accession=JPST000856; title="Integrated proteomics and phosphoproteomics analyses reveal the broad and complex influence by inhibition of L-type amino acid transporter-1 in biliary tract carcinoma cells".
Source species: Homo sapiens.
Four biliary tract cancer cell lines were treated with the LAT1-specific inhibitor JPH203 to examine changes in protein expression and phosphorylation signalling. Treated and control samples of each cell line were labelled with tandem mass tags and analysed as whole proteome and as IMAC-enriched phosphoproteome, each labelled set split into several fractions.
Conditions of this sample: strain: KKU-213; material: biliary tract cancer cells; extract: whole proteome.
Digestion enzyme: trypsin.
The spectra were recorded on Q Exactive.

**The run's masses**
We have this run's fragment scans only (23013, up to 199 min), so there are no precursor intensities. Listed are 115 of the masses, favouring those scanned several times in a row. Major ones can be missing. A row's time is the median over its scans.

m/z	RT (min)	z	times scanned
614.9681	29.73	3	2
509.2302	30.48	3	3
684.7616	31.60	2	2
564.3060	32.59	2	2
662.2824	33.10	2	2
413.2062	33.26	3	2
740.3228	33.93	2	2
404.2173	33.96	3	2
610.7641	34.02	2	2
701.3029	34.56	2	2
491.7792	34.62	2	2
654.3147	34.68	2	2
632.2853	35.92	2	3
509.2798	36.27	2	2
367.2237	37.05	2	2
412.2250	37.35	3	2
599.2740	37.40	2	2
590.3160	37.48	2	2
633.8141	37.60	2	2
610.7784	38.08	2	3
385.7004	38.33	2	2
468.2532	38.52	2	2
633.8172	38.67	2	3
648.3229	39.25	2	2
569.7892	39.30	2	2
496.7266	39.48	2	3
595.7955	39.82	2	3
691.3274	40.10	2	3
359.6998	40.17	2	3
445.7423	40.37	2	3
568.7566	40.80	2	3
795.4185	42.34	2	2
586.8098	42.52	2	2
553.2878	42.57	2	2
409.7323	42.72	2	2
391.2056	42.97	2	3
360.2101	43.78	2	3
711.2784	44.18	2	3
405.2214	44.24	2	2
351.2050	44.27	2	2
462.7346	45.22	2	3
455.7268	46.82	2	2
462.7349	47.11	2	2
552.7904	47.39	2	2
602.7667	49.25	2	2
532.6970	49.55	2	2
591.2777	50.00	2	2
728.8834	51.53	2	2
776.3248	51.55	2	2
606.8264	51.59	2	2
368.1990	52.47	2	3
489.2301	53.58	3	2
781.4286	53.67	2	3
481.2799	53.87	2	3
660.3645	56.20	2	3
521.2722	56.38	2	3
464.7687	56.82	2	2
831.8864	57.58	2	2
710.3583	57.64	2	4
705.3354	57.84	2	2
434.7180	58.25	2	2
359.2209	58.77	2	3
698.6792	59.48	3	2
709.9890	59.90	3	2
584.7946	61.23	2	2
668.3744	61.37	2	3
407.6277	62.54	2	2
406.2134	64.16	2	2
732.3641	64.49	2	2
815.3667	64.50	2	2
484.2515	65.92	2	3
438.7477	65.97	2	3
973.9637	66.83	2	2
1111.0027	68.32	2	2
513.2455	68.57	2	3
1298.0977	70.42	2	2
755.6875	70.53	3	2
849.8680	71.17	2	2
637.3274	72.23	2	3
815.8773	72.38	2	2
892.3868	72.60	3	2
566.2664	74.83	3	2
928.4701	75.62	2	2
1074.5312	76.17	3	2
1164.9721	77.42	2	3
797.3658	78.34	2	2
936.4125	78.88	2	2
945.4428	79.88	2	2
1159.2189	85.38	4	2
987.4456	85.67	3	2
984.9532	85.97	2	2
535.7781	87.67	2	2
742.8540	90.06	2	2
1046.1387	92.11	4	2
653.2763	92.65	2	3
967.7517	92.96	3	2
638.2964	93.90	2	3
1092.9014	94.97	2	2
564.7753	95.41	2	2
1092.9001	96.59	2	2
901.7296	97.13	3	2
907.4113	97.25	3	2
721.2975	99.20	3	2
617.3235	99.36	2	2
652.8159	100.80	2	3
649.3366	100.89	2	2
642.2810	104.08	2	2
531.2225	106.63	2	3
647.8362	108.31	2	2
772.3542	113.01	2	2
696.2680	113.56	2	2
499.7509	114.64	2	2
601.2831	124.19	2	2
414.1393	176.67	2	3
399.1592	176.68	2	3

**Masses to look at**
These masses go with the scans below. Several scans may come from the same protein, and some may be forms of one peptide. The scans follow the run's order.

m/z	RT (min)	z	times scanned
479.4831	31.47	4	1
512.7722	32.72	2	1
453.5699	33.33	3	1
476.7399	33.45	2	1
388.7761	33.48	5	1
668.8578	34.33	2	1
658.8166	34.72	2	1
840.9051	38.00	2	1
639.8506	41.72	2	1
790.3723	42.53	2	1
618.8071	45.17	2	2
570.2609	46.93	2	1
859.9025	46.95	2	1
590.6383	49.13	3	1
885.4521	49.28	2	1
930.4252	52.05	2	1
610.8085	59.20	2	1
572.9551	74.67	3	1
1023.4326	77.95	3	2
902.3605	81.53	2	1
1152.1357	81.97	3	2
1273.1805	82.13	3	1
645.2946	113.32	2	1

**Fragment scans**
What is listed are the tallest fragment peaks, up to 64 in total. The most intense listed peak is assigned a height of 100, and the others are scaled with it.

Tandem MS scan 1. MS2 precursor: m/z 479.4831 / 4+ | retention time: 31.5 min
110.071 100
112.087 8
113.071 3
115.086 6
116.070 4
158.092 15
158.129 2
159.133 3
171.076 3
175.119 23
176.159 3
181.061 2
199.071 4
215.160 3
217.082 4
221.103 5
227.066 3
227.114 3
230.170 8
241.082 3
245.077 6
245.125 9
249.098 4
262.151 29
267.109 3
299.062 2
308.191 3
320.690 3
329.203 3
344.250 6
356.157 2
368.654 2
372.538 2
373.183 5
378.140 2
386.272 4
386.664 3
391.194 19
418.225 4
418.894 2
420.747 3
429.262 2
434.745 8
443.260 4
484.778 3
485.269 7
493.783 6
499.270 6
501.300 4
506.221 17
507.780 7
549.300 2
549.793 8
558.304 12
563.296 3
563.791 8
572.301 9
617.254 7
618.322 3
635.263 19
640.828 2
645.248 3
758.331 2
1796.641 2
Sequence: (tmt)-RDRVEEEHEDESR
ID confidence: secure, 99%
From: Vasculin (GPBP1, Q86WP2)
Labelled peaks:
175.119: y1
262.151: y2
391.194: y3
506.221: y4
635.263: y5
386.664: y6++
386.272: b1
501.300: b2
329.203: b3++
443.260: b5++
507.780: b6++
572.301: b7++
640.828: b8++
158.092: y1-NH3
245.125: y2-NH3
373.183: y3-H2O
617.254: y5-H2O
320.690: b3-NH3++
434.745: b5-NH3++
499.270: b6-NH3++
563.296: b7-H2O++
563.791: b7-NH3++
199.071: ES-H2O internal
217.082: ES internal
227.066: ED-H2O internal
245.077: ED internal
249.098: EH-H2O internal
267.109: EH internal
110.071: H immonium
112.087: R-NH3 immonium
230.170: cleaved tag

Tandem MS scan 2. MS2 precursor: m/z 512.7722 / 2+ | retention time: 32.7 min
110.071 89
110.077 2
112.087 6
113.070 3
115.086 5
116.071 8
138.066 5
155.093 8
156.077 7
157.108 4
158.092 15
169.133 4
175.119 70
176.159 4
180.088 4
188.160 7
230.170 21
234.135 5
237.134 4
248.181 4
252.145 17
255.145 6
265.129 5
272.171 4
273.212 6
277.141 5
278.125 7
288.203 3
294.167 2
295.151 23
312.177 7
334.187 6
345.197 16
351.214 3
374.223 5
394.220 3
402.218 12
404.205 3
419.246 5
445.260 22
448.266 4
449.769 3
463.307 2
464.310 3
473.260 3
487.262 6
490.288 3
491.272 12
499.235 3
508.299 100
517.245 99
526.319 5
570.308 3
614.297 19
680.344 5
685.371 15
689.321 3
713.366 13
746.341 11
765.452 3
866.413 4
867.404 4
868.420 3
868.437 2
Sequence: (tmt)-DGDPVHR
ID confidence: secure, 99%
From: AP-1 complex subunit gamma-like 2 (AP1G2, O75843)
Labelled peaks:
175.119: y1
312.177: y2
508.299: y4
680.344: y6
345.197: b1
402.218: b2
517.245: b3
614.297: b4
713.366: b5
157.108: y1-H2O
158.092: y1-NH3
294.167: y2-H2O
295.151: y2-NH3
394.220: y3-NH3
490.288: y4-H2O
491.272: y4-NH3
499.235: b3-H2O
374.223: a2
685.371: a5
237.134: VH internal
334.187: PVH internal
110.071: H immonium
112.087: R-NH3 immonium
230.170: cleaved tag

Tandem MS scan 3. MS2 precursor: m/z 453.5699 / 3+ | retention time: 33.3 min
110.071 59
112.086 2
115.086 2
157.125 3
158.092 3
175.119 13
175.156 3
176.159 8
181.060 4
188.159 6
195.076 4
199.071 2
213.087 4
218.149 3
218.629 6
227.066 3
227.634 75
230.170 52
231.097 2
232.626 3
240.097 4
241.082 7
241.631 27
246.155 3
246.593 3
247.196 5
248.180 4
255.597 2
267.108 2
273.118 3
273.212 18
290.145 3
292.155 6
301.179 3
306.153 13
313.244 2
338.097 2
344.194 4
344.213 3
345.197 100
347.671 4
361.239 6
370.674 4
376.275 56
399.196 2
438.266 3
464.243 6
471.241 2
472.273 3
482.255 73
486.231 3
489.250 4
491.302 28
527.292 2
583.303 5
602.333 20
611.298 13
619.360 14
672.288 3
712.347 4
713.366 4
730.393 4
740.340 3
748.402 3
Sequence: (tmt)-DHEEQDK(tmt)
ID confidence: secure, 99%
From: Mediator of RNA polymerase II transcription subunit 6 (MED6, O75586)
Labelled peaks:
376.275: y1
491.302: y2
246.155: y2++
619.360: y3
748.402: y4
345.197: b1
482.255: b2
241.631: b2++
611.298: b3
306.153: b3++
740.340: b4
370.674: b4++
602.333: y3-NH3
301.179: y3-H2O++
730.393: y4-H2O
464.243: b2-H2O
232.626: b2-H2O++
583.303: a3
712.347: a4
267.108: HE internal
110.071: H immonium
230.170: cleaved tag

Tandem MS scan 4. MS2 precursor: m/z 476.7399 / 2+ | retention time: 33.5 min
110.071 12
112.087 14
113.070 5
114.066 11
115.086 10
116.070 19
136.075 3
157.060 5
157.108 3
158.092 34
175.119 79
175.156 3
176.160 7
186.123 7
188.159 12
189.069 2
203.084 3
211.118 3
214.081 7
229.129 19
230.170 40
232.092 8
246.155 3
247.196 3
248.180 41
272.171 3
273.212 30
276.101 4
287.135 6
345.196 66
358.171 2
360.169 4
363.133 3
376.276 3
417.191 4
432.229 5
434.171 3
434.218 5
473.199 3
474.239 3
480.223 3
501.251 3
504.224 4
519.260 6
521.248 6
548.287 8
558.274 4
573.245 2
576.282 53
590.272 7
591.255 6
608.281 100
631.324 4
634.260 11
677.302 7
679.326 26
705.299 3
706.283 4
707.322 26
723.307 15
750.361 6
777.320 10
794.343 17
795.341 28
Sequence: (tmt)-N(deam)SSGMAR
ID confidence: secure, 99%
From: Protein DEK (DEK, P35659)
Labelled peaks:
175.119: y1
246.155: y2
434.218: y4
521.248: y5
608.281: y6
345.196: b1
432.229: b2
519.260: b3
576.282: b4
707.322: b5
157.108: y1-H2O
158.092: y1-NH3
229.129: y2-NH3
360.169: y3-NH3
417.191: y4-NH3
504.224: y5-NH3
590.272: y6-H2O
591.255: y6-NH3
501.251: b3-H2O
558.274: b4-H2O
548.287: a4
679.326: a5
189.069: GM internal
203.084: MA internal
214.081: SSG-H2O internal
232.092: SSG internal
276.101: SGM internal
363.133: SSGM internal
112.087: R-NH3 immonium
230.170: cleaved tag

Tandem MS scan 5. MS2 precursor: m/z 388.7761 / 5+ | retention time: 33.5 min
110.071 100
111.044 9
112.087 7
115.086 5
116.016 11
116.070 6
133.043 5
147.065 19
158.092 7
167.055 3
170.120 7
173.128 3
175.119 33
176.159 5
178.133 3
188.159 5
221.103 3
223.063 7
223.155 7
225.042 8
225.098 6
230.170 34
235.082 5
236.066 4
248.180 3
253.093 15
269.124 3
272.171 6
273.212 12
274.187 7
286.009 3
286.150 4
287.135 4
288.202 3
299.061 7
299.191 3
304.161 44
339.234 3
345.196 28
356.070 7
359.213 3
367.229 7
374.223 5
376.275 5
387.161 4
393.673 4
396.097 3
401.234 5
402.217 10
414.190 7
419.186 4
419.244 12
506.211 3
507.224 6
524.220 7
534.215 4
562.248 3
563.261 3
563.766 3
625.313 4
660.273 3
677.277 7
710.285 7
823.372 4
Sequence: (tmt)-DGC(cam)DHIGEHRDDER
ID confidence: secure, 99%
From: DNA oxidative demethylase ALKBH2 (ALKBH2, Q6NS38)
Labelled peaks:
175.119: y1
304.161: y2
419.186: y3
534.215: y4
414.190: y6++
507.224: y8++
563.766: y9++
345.196: b1
402.217: b2
562.248: b3
677.277: b4
158.092: y1-NH3
286.150: y2-H2O
287.135: y2-NH3
374.223: a2
225.098: DH-CO internal
253.093: DH internal
387.161: RDD internal
524.220: HRDD internal
110.071: H immonium
112.087: R-NH3 immonium
133.043: C(cam) immonium
230.170: cleaved tag

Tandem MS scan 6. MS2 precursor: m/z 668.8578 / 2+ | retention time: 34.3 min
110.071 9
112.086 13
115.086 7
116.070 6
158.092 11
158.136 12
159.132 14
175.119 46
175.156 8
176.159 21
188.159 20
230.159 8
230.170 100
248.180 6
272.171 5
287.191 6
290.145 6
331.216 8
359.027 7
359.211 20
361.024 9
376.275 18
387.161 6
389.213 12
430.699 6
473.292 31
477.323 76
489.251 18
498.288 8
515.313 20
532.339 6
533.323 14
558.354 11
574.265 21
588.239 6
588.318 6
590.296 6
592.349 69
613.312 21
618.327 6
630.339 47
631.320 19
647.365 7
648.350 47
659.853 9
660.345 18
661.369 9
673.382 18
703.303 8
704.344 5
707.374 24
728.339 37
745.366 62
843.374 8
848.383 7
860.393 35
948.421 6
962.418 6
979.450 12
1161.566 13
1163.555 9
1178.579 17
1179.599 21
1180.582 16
Sequence: (tmt)-ERDN(deam)DTK(tmt)
ID confidence: secure, 99%
From: Mediator of DNA damage checkpoint protein 1 (MDC1, Q14676)
Labelled peaks:
376.275: y1
477.323: y2
592.349: y3
707.374: y4
359.211: b1
515.313: b2
630.339: b3
745.366: b4
860.393: b5
430.699: b5++
498.288: b2-NH3
613.312: b3-NH3
728.339: b4-NH3
843.374: b5-NH3
331.216: a1
659.853: precursor-H2O++
660.345: precursor-NH3++
387.161: RDN(deam) internal
112.086: R-NH3 immonium
230.170: cleaved tag

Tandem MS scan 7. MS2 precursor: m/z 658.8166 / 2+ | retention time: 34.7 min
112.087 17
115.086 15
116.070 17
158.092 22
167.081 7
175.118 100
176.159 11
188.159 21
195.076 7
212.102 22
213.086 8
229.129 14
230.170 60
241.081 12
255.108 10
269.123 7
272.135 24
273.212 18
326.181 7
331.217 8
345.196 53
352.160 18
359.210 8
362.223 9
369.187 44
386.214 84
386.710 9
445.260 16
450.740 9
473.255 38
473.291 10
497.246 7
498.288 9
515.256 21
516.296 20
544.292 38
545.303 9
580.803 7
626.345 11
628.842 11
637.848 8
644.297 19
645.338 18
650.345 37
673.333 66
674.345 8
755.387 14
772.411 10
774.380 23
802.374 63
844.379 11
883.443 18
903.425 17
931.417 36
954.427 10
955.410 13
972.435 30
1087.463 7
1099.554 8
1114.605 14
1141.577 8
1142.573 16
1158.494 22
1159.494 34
Sequence: (tmt)-DQAEEEPNR
ID confidence: secure, 99%
From: Mediator of DNA damage checkpoint protein 1 (MDC1, Q14676)
Labelled peaks:
175.118: y1
386.214: y3
515.256: y4
644.297: y5
844.379: y7
972.435: y8
345.196: b1
473.255: b2
544.292: b3
673.333: b4
802.374: b5
931.417: b6
158.092: y1-NH3
272.135: y2-NH3
369.187: y3-NH3
497.246: y4-H2O
954.427: y8-H2O
955.410: y8-NH3
445.260: a2
516.296: a3
645.338: a4
774.380: a5
903.425: a6
212.102: PN internal
112.087: R-NH3 immonium
230.170: cleaved tag

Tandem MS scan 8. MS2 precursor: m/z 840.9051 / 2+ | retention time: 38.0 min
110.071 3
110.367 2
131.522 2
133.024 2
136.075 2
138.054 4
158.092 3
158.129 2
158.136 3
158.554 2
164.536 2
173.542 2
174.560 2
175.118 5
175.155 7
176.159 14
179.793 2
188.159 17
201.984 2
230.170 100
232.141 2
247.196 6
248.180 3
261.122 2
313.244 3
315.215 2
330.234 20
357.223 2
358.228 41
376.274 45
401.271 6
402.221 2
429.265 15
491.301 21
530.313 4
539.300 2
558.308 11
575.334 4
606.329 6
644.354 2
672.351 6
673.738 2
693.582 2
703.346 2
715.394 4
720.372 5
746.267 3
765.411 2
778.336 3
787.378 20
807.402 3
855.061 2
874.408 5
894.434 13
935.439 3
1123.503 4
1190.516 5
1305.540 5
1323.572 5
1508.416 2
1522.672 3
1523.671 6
Sequence: (tmt)-QAENDSSNDDK(tmt)
ID confidence: secure, 99%
From: Serrate RNA effector molecule homolog (SRRT, Q9BXP5)
Labelled peaks:
376.274: y1
491.301: y2
606.329: y3
720.372: y4
807.402: y5
894.434: y6
1123.503: y8
1323.572: y10
358.228: b1
429.265: b2
558.308: b3
672.351: b4
787.378: b5
874.408: b6
1190.516: b9
1305.540: b10
703.346: y4-NH3
330.234: a1
401.271: a2
530.313: a3
644.354: a4
230.170: cleaved tag

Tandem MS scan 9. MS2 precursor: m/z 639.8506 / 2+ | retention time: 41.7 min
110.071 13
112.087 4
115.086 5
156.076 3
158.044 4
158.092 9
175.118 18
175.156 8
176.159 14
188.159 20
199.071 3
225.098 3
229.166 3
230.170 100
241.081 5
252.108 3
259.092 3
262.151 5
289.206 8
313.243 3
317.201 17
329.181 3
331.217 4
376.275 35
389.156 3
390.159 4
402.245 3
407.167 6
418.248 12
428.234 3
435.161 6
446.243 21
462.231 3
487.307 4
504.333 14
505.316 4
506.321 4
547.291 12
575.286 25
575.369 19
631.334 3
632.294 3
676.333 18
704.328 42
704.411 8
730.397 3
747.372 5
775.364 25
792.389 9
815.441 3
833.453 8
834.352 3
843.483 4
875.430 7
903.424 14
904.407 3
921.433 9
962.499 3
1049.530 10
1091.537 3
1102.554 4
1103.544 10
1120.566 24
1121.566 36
Sequence: (tmt)-SEEEAQK(tmt)
ID confidence: secure, 99%
From: Serrate RNA effector molecule homolog (SRRT, Q9BXP5) (or a close relative)
Labelled peaks:
376.275: y1
504.333: y2
575.369: y3
704.411: y4
833.453: y5
962.499: y6
317.201: b1
446.243: b2
575.286: b3
704.328: b4
775.364: b5
903.424: b6
487.307: y2-NH3
815.441: y5-H2O
428.234: b2-H2O
289.206: a1
418.248: a2
547.291: a3
676.333: a4
747.372: a5
875.430: a6
631.334: precursor-NH3++
230.170: cleaved tag

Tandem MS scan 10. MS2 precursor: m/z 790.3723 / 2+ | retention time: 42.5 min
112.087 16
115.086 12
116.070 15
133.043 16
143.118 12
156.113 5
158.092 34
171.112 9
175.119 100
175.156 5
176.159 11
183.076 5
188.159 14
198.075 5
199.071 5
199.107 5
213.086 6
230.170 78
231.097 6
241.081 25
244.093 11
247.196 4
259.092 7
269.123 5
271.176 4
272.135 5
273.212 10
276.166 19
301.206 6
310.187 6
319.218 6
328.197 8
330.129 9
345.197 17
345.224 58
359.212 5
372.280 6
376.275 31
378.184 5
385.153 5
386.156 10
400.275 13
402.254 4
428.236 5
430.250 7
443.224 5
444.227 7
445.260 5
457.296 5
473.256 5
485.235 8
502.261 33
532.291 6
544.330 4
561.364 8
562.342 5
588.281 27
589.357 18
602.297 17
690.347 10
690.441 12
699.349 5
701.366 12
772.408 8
Sequence: (tmt)-DQDLASC(cam)DRDR
ID confidence: uncertain, 60%
From: Putative RNA-binding protein Luc7-like 2 (LUC7L2, Q9Y383), if the peptide is right
Labelled peaks:
175.119: y1
345.197: b1
473.256: b2
588.281: b3
701.366: b4
772.408: b5
158.092: y1-NH3
272.135: y2-H2O
428.236: y3-H2O
445.260: a2
112.087: R-NH3 immonium
133.043: C(cam) immonium
230.170: cleaved tag

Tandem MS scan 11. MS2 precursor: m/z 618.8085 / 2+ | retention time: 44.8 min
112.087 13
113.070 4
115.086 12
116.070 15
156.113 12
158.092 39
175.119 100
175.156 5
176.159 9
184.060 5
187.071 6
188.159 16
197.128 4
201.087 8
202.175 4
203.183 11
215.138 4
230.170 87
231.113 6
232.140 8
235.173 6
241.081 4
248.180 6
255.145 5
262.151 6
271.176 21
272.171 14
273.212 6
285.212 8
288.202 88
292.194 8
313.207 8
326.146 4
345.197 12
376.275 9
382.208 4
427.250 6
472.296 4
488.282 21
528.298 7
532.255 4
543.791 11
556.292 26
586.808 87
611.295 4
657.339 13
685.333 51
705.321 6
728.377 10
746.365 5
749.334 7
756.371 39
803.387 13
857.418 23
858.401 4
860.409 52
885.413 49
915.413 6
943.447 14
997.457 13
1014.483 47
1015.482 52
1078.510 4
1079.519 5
Sequence: (tmt)-M(ox)GGEEAEIR
ID confidence: secure, 99%
From: ATP-dependent RNA helicase A (DHX9, Q08211)
Labelled peaks:
175.119: y1
288.202: y2
488.282: y4
746.365: y6
803.387: y7
860.409: y8
749.334: b5
158.092: y1-NH3
271.176: y2-NH3
427.250: b3-CH4SO
556.292: b4-CH4SO
685.333: b5-CH4SO
756.371: b6-CH4SO
885.413: b7-CH4SO
586.808: precursor-CH4SO++
112.087: R-NH3 immonium
230.170: cleaved tag

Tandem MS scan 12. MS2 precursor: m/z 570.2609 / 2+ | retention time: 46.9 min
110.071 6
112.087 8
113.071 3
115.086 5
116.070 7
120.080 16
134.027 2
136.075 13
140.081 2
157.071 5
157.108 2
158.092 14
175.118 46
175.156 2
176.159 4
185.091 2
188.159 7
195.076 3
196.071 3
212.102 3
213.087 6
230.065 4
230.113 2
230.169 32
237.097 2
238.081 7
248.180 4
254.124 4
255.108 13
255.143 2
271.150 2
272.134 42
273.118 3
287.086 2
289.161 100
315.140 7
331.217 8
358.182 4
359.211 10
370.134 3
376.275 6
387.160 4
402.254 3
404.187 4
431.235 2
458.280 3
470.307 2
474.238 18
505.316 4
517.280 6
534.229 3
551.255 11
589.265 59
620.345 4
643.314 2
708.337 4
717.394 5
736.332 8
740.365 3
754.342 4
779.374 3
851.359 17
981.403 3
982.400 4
Sequence: (tmt)-EDDFN(deam)NR
ID confidence: secure, 99%
From: Mitochondrial disaggregase (CLPB, Q9H078)
Labelled peaks:
175.118: y1
289.161: y2
404.187: y3
551.255: y4
359.211: b1
474.238: b2
589.265: b3
736.332: b4
851.359: b5
157.108: y1-H2O
158.092: y1-NH3
271.150: y2-H2O
272.134: y2-NH3
387.160: y3-NH3
534.229: y4-NH3
331.217: a1
708.337: a4
112.087: R-NH3 immonium
120.080: F immonium
230.169: cleaved tag

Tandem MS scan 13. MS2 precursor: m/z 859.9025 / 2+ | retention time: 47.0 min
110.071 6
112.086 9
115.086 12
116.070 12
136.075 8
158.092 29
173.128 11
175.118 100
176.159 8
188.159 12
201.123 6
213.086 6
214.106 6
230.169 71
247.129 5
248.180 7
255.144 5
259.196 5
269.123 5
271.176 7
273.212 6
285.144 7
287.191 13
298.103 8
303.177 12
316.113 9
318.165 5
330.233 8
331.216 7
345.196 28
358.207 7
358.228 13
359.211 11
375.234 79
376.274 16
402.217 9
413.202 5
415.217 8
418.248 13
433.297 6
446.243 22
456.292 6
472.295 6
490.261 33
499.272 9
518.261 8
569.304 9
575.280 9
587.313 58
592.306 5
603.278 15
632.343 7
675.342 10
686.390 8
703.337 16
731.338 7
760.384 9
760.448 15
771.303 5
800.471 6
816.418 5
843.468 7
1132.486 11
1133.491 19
Sequence: (tmt)-GAC(cam)GQGQEDPN(deam)SLR
ID confidence: secure, 99%
From: Serine protease HTRA1 (HTRA1, Q92743)
Labelled peaks:
175.118: y1
375.234: y3
490.261: y4
587.313: y5
287.191: b1
358.228: b2
518.261: b3
575.280: b4
703.337: b5
1132.486: b9
158.092: y1-NH3
271.176: y2-NH3
358.207: y3-NH3
569.304: y5-H2O
259.196: a1
330.233: a2
675.342: a5
173.128: SL-CO internal
201.123: SL internal
213.086: DP internal
413.202: PN(deam)SL internal
112.086: R-NH3 immonium
230.169: cleaved tag

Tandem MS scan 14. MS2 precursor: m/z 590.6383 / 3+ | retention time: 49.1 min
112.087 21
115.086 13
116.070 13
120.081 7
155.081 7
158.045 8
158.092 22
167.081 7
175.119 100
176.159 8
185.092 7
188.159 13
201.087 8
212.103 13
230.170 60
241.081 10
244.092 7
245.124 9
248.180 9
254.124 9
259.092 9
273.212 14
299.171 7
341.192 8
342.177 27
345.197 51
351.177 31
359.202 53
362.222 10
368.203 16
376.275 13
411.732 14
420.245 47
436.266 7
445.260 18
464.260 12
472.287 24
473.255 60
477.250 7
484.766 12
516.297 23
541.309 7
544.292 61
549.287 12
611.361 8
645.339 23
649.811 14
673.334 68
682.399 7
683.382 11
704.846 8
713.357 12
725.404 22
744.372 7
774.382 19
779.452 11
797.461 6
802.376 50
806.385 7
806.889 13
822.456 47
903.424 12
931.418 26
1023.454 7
Compared with scan 7, the neutral mass is about 453.27 Da heavier. Shared peaks include that scan's b1, b2, b3, b4, b5, b6 and y1.
Sequence: (tmt)-DQAEEEPNRIPSR
ID confidence: secure, 99%
From: Mediator of DNA damage checkpoint protein 1 (MDC1, Q14676)
Labelled peaks:
175.119: y1
359.202: y3
472.287: y4
420.245: y7++
484.766: y8++
549.287: y9++
713.357: y12++
345.197: b1
473.255: b2
544.292: b3
673.334: b4
802.376: b5
931.418: b6
649.811: b9++
158.092: y1-NH3
245.124: y2-NH3
341.192: y3-H2O
342.177: y3-NH3
611.361: y5-NH3
725.404: y6-NH3
822.456: y7-NH3
411.732: y7-NH3++
704.846: y12-NH3++
445.260: a2
516.297: a3
645.339: a4
774.382: a5
903.424: a6
167.081: PS-H2O internal
185.092: PS internal
201.087: AE internal
212.103: PN internal
241.081: EE-H2O internal
259.092: EE internal
368.203: PNR internal
112.087: R-NH3 immonium
230.170: cleaved tag

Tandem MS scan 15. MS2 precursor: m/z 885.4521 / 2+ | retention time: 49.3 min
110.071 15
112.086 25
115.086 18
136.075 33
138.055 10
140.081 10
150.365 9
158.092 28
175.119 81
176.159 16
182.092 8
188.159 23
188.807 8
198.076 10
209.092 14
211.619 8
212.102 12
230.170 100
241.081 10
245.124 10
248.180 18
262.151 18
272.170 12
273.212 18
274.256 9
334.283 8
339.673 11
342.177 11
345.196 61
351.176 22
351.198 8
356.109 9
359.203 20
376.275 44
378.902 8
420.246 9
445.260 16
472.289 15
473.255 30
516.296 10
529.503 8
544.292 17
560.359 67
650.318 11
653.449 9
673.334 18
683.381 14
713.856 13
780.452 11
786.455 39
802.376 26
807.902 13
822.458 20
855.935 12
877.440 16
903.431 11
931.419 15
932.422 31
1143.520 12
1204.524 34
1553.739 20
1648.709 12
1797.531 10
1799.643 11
The same neutral mass as scan 14, in a different charge state and at about the same time. The peaks in common include that scan's b3, b4, b5, b6, y1, y3, y4 and y7++.
Sequence: (tmt)-DQAEEEPNRIPSR
ID confidence: secure, 99%
From: Mediator of DNA damage checkpoint protein 1 (MDC1, Q14676)
Labelled peaks:
175.119: y1
262.151: y2
359.203: y3
472.289: y4
420.246: y7++
345.196: b1
473.255: b2
544.292: b3
673.334: b4
802.376: b5
931.419: b6
158.092: y1-NH3
245.124: y2-NH3
342.177: y3-NH3
822.458: y7-NH3
445.260: a2
516.296: a3
112.086: R-NH3 immonium
230.170: cleaved tag

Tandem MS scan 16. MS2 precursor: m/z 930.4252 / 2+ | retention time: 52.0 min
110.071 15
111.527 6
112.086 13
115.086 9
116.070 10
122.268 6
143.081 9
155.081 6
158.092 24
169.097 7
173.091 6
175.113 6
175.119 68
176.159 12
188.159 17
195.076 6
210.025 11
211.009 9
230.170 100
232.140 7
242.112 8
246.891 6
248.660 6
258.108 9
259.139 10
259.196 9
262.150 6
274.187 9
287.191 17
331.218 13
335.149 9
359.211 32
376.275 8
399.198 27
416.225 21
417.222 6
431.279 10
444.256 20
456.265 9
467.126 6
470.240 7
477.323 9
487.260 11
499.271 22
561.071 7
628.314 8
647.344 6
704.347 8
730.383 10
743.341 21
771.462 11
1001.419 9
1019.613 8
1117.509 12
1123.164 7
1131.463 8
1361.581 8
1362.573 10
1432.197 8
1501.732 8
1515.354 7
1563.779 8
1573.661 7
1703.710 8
Sequence: (tmt)-GPDEDEEETAAAPGSR
ID confidence: secure, 99%
From: Putative transmembrane protein INAFM2 (INAFM2, P0DMQ5)
Labelled peaks:
175.119: y1
262.150: y2
416.225: y4
487.260: y5
730.383: y8
1117.509: y11
1361.581: y13
1573.661: y15
287.191: b1
499.271: b3
628.314: b4
743.341: b5
1001.419: b7
158.092: y1-NH3
399.198: y4-NH3
470.240: y5-NH3
259.196: a1
242.112: PGS internal
112.086: R-NH3 immonium
230.170: cleaved tag
1362.573: y13 isotope

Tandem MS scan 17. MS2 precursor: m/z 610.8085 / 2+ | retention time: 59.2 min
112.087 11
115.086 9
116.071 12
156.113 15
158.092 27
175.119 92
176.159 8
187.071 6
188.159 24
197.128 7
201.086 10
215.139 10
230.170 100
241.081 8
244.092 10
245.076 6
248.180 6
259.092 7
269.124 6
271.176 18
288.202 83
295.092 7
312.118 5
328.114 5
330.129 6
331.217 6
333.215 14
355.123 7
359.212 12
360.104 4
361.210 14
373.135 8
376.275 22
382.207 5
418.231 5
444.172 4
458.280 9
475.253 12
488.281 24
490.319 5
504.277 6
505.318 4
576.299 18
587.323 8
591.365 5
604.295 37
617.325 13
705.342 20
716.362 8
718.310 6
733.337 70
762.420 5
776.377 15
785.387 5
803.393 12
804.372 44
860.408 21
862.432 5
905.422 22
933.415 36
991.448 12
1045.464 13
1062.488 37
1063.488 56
Relative to scan 11, the neutral mass is about 16.00 Da lighter. Recurring here: scan 11's y1, y2, y4, y7 and y8. Shifted by that mass: that scan's b5 to 733.337.
Sequence: (tmt)-MGGEEAEIR
ID confidence: secure, 99%
From: ATP-dependent RNA helicase A (DHX9, Q08211)
Labelled peaks:
175.119: y1
288.202: y2
488.281: y4
617.325: y5
803.393: y7
860.408: y8
361.210: b1
418.231: b2
475.253: b3
604.295: b4
733.337: b5
804.372: b6
933.415: b7
158.092: y1-NH3
271.176: y2-NH3
333.215: a1
576.299: a4
705.342: a5
776.377: a6
905.422: a7
187.071: GE internal
201.086: EA internal
241.081: EE-H2O internal
244.092: GGE internal
259.092: EE internal
312.118: EEA-H2O internal
330.129: EEA internal
373.135: GGEE internal
112.087: R-NH3 immonium
230.170: cleaved tag

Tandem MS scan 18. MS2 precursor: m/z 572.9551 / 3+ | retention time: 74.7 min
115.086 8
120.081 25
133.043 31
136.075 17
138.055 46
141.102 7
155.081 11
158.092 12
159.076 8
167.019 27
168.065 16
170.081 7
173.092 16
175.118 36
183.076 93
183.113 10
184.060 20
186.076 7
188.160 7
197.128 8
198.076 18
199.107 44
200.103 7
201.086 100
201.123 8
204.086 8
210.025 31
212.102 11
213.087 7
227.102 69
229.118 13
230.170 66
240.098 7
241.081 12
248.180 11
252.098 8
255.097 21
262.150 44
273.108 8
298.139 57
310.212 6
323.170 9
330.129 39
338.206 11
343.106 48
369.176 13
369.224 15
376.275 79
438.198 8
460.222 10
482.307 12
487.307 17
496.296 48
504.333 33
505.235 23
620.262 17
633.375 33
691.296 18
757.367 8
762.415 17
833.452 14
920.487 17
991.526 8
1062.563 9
Sequence: (ac)-SAEVPEAASAEEQK(tmt)
ID confidence: secure, 99%
From: cAMP-regulated phosphoprotein 19 (ARPP19, P56211)
Labelled peaks:
376.275: y1
504.333: y2
633.375: y3
762.415: y4
833.452: y5
920.487: y6
991.526: y7
1062.563: y8
201.086: b2
330.129: b3
487.307: y2-NH3
183.076: b2-H2O
173.092: a2
298.139: PEA internal
369.176: PEAA internal
230.170: cleaved tag

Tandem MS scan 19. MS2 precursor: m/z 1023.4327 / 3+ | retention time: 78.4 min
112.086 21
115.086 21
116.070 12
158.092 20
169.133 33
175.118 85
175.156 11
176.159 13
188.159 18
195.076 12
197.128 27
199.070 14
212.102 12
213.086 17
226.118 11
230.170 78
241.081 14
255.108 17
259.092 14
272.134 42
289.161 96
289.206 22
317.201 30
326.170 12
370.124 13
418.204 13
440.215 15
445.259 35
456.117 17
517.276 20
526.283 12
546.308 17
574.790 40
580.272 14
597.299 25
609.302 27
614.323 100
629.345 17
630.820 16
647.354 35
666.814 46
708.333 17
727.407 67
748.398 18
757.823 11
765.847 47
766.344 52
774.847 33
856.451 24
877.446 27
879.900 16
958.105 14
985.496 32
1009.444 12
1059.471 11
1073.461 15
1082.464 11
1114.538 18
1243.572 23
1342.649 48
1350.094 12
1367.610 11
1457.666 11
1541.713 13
Sequence: (tmt)-SQTTTERDS(ph)DT(ph)DVEEEELPVENR
ID confidence: secure, 99%
From: Mediator of DNA damage checkpoint protein 1 (MDC1, Q14676)
Labelled peaks:
175.118: y1
289.161: y2
418.204: y3
517.276: y4
614.323: y5
727.407: y6
856.451: y7
985.496: y8
1114.538: y9
1243.572: y10
1342.649: y11
1457.666: y12
317.201: b1
445.259: b2
546.308: b3
647.354: b4
748.398: b5
877.446: b6
574.790: b8++
158.092: y1-NH3
272.134: y2-NH3
597.299: y5-NH3
629.345: b4-H2O
609.302: b9-H3PO4++
666.814: b10-H3PO4++
289.206: a1
169.133: PV-CO internal
197.128: PV internal
241.081: EE-H2O internal
259.092: EE internal
326.170: PVE internal
440.215: PVEN internal
112.086: R-NH3 immonium
230.170: cleaved tag

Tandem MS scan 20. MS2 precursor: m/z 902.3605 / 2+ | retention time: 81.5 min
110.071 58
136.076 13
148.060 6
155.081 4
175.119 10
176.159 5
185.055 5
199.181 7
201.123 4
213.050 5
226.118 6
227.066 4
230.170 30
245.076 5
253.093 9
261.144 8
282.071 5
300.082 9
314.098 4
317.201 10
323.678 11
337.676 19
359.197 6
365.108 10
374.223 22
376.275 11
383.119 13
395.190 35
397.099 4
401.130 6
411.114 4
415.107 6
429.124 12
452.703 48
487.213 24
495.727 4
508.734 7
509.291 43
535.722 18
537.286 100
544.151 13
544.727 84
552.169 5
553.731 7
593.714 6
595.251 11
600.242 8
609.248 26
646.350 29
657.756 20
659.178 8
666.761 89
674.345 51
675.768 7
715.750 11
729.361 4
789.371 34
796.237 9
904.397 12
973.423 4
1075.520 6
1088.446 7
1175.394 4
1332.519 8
Sequence: (tmt)-SGYHDDS(ph)DEDLLE
ID confidence: secure, 99%
From: Sortilin (SORT1, Q99523)
Labelled peaks:
148.060: y1
261.144: y2
317.201: b1
374.223: b2
537.286: b3
674.345: b4
789.371: b5
904.397: b6
452.703: b6++
593.714: b8++
715.750: b10++
973.423: b7-H3PO4
487.213: b7-H3PO4++
1088.446: b8-H3PO4
544.727: b8-H3PO4++
609.248: b9-H3PO4++
1332.519: b10-H3PO4
666.761: b10-H3PO4++
509.291: a3
646.350: a4
227.066: DE-H2O internal
245.076: DE internal
253.093: HD internal
110.071: H immonium
136.076: Y immonium
230.170: cleaved tag

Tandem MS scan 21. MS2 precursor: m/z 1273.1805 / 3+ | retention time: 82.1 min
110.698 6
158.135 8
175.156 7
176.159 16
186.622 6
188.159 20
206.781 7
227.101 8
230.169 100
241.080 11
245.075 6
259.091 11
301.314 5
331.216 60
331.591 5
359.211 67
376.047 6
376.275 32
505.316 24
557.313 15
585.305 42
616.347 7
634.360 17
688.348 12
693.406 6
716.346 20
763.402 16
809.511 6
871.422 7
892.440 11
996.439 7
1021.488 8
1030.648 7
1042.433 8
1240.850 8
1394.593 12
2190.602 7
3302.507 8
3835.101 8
Sequence: (tmt)-EPEMPGPREES(ph)EEEEDEDDEEEEEEEK(tmt)
ID confidence: probable, 90%
From: Protein DEK (DEK, P35659)
Labelled peaks:
376.275: y1
505.316: y2
634.360: y3
763.402: y4
892.440: y5
1021.488: y6
1394.593: y9
359.211: b1
585.305: b3
716.346: b4
616.347: y3-H2O
331.216: a1
557.313: a3
688.348: a4
227.101: PE internal
241.080: EE-H2O internal
245.075: ED internal
259.091: EE internal
230.169: cleaved tag

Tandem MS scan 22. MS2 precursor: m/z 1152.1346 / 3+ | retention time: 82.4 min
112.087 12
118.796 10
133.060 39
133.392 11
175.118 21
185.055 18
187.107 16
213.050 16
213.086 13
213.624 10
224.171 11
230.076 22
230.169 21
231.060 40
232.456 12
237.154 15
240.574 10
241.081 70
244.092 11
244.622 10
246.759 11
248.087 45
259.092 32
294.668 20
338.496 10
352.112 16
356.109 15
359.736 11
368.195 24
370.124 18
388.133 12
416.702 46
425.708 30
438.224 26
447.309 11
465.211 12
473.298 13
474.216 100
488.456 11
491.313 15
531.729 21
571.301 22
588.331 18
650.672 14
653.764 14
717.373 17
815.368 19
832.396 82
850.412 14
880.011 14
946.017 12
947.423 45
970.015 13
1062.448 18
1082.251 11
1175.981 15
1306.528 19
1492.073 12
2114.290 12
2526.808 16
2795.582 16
Sequence: (tmt)-SRDEDN(deam)DEDEERLEEEEQNEEEEVDN
ID confidence: probable, 90%
From: DNA polymerase epsilon subunit 3 (POLE3, Q9NRF9)
Labelled peaks:
133.060: y1
248.087: y2
473.298: b2
237.154: b2++
588.331: b3
294.668: b3++
717.373: b4
832.396: b5
416.702: b5++
947.423: b6
474.216: b6++
1062.448: b7
531.729: b7++
1306.528: b9
653.764: b9++
230.076: y2-H2O
231.060: y2-NH3
571.301: b3-NH3
815.368: b5-NH3
465.211: b6-H2O++
241.081: EE-H2O internal
244.092: NE internal
259.092: EE internal
370.124: EEE-H2O internal
388.133: EEE internal
112.087: R-NH3 immonium
230.169: cleaved tag

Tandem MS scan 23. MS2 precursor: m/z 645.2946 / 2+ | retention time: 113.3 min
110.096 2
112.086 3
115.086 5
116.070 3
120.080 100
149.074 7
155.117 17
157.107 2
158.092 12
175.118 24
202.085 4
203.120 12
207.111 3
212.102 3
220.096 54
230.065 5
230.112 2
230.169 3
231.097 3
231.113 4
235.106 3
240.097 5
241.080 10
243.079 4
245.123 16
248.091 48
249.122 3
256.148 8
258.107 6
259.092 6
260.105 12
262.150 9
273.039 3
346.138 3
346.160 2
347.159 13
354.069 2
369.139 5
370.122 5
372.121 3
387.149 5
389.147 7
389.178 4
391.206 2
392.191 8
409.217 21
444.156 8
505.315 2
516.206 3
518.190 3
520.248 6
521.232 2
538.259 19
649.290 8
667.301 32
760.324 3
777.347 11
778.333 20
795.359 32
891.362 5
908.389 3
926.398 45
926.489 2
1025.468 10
Sequence: not identified

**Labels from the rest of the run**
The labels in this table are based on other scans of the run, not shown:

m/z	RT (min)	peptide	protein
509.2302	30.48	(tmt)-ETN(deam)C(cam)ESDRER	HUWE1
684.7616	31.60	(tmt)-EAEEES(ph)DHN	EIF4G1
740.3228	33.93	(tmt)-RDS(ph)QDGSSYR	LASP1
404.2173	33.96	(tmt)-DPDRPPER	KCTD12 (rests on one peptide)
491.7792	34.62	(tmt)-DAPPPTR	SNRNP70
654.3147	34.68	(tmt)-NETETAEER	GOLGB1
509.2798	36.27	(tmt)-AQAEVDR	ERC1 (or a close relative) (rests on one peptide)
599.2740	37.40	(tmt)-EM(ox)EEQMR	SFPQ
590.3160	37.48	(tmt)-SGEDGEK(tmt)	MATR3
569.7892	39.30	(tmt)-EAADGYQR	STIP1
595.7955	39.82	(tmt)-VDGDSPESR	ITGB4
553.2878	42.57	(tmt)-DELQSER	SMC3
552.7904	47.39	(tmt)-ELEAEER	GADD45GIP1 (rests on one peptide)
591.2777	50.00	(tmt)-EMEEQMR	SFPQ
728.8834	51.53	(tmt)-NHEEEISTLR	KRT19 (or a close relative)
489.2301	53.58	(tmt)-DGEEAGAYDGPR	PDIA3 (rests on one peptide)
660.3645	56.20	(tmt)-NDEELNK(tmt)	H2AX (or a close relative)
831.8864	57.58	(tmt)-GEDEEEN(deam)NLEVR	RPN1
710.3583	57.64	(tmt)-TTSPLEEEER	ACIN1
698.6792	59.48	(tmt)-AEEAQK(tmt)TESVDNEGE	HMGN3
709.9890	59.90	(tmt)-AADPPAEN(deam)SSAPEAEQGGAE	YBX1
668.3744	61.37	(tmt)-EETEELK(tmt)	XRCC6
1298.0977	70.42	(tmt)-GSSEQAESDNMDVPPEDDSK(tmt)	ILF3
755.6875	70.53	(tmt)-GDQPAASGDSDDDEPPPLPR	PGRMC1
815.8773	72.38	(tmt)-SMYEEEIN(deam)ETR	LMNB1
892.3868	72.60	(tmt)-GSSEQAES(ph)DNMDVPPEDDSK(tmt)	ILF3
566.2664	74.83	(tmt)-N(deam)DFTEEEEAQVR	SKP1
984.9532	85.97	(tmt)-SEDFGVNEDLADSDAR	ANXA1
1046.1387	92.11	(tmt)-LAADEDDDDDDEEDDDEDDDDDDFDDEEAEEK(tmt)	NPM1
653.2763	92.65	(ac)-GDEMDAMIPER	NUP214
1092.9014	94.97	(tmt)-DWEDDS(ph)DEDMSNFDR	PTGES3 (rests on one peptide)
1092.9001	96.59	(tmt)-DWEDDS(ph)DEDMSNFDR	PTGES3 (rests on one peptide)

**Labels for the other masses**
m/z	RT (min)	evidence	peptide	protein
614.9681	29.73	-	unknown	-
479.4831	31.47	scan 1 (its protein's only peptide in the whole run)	(tmt)-RDRVEEEHEDESR	GPBP1 (rests on one peptide)
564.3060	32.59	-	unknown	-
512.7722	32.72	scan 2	(tmt)-DGDPVHR	AP1G2
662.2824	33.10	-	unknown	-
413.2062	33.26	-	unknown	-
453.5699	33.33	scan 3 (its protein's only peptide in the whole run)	(tmt)-DHEEQDK(tmt)	MED6 (rests on one peptide)
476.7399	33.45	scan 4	(tmt)-N(deam)SSGMAR	DEK
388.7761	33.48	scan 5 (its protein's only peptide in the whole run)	(tmt)-DGC(cam)DHIGEHRDDER	ALKBH2 (rests on one peptide)
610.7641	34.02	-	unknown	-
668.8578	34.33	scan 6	(tmt)-ERDN(deam)DTK(tmt)	MDC1
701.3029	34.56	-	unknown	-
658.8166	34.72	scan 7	(tmt)-DQAEEEPNR	MDC1
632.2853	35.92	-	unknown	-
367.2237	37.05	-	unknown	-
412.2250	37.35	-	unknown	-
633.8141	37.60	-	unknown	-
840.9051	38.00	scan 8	(tmt)-QAENDSSNDDK(tmt)	SRRT
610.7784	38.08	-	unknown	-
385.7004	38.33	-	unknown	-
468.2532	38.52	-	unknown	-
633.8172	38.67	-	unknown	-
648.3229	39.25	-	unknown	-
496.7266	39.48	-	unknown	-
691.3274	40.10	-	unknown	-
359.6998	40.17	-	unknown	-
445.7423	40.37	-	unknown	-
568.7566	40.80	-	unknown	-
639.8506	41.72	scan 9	(tmt)-SEEEAQK(tmt)	SRRT (or a close relative)
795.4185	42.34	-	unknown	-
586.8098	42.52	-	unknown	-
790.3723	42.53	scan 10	(tmt)-DQDLASC(cam)DRDR (uncertain)	LUC7L2, if the peptide is right
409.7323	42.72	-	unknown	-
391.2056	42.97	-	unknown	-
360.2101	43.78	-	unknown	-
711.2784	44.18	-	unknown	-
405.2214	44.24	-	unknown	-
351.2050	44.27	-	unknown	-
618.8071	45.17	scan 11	(tmt)-M(ox)GGEEAEIR	DHX9
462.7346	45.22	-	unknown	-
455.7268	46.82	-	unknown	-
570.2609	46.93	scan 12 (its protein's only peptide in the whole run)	(tmt)-EDDFN(deam)NR	CLPB (rests on one peptide)
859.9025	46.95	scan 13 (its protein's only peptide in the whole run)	(tmt)-GAC(cam)GQGQEDPN(deam)SLR	HTRA1 (rests on one peptide)
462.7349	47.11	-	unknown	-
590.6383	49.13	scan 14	(tmt)-DQAEEEPNRIPSR	MDC1
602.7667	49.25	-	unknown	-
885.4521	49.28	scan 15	(tmt)-DQAEEEPNRIPSR	MDC1
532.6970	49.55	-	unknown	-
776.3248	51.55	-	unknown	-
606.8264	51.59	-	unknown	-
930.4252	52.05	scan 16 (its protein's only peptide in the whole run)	(tmt)-GPDEDEEETAAAPGSR	INAFM2 (rests on one peptide)
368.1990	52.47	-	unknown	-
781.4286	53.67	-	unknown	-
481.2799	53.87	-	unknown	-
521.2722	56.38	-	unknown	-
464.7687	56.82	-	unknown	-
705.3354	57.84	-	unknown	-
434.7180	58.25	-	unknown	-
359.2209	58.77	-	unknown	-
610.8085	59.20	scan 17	(tmt)-MGGEEAEIR	DHX9
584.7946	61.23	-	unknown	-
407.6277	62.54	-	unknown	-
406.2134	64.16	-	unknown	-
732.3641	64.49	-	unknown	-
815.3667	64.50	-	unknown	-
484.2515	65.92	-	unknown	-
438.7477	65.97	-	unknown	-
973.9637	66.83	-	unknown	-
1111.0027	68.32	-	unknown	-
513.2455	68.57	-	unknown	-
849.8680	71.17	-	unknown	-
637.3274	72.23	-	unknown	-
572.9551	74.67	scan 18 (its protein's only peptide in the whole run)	(ac)-SAEVPEAASAEEQK(tmt)	ARPP19 (rests on one peptide)
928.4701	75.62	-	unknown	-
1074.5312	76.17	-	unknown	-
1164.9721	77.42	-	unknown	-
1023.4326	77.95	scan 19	(tmt)-SQTTTERDS(ph)DT(ph)DVEEEELPVENR	MDC1
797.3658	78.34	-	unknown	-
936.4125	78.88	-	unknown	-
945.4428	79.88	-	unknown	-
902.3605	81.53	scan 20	(tmt)-SGYHDDS(ph)DEDLLE	SORT1
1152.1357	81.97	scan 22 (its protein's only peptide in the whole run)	(tmt)-SRDEDN(deam)DEDEERLEEEEQNEEEEVDN	POLE3 (rests on one peptide)
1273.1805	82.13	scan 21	(tmt)-EPEMPGPREES(ph)EEEEDEDDEEEEEEEK(tmt)	DEK
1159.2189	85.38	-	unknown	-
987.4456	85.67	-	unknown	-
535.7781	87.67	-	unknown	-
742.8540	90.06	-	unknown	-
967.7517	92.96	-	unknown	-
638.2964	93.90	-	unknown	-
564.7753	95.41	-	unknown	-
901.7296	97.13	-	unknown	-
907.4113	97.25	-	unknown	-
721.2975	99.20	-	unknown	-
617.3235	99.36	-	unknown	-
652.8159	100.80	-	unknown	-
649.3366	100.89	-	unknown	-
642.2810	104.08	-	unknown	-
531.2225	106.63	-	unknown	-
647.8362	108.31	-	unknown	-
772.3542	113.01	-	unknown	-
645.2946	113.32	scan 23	unknown	-
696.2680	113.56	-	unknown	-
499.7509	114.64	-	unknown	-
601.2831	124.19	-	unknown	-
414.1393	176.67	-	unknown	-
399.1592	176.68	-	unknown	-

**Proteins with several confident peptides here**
- Scans 4 and 21: 2 peptides of Protein DEK (DEK, P35659). These scans cover residues 22-48 and 209-215 of its 375 residues.
- Scans 6, 7, 14, 15 and 19: 4 peptides of Mediator of DNA damage checkpoint protein 1 (MDC1, Q14676). These scans cover residues 267-273, 445-467 and 1867-1879 of its 2089 residues.
- Scans 8 and 9: 2 peptides of Serrate RNA effector molecule homolog (SRRT, Q9BXP5). These scans cover residues 314-324 and 681-687 of its 876 residues. 1 of the peptides could also come from a close relative.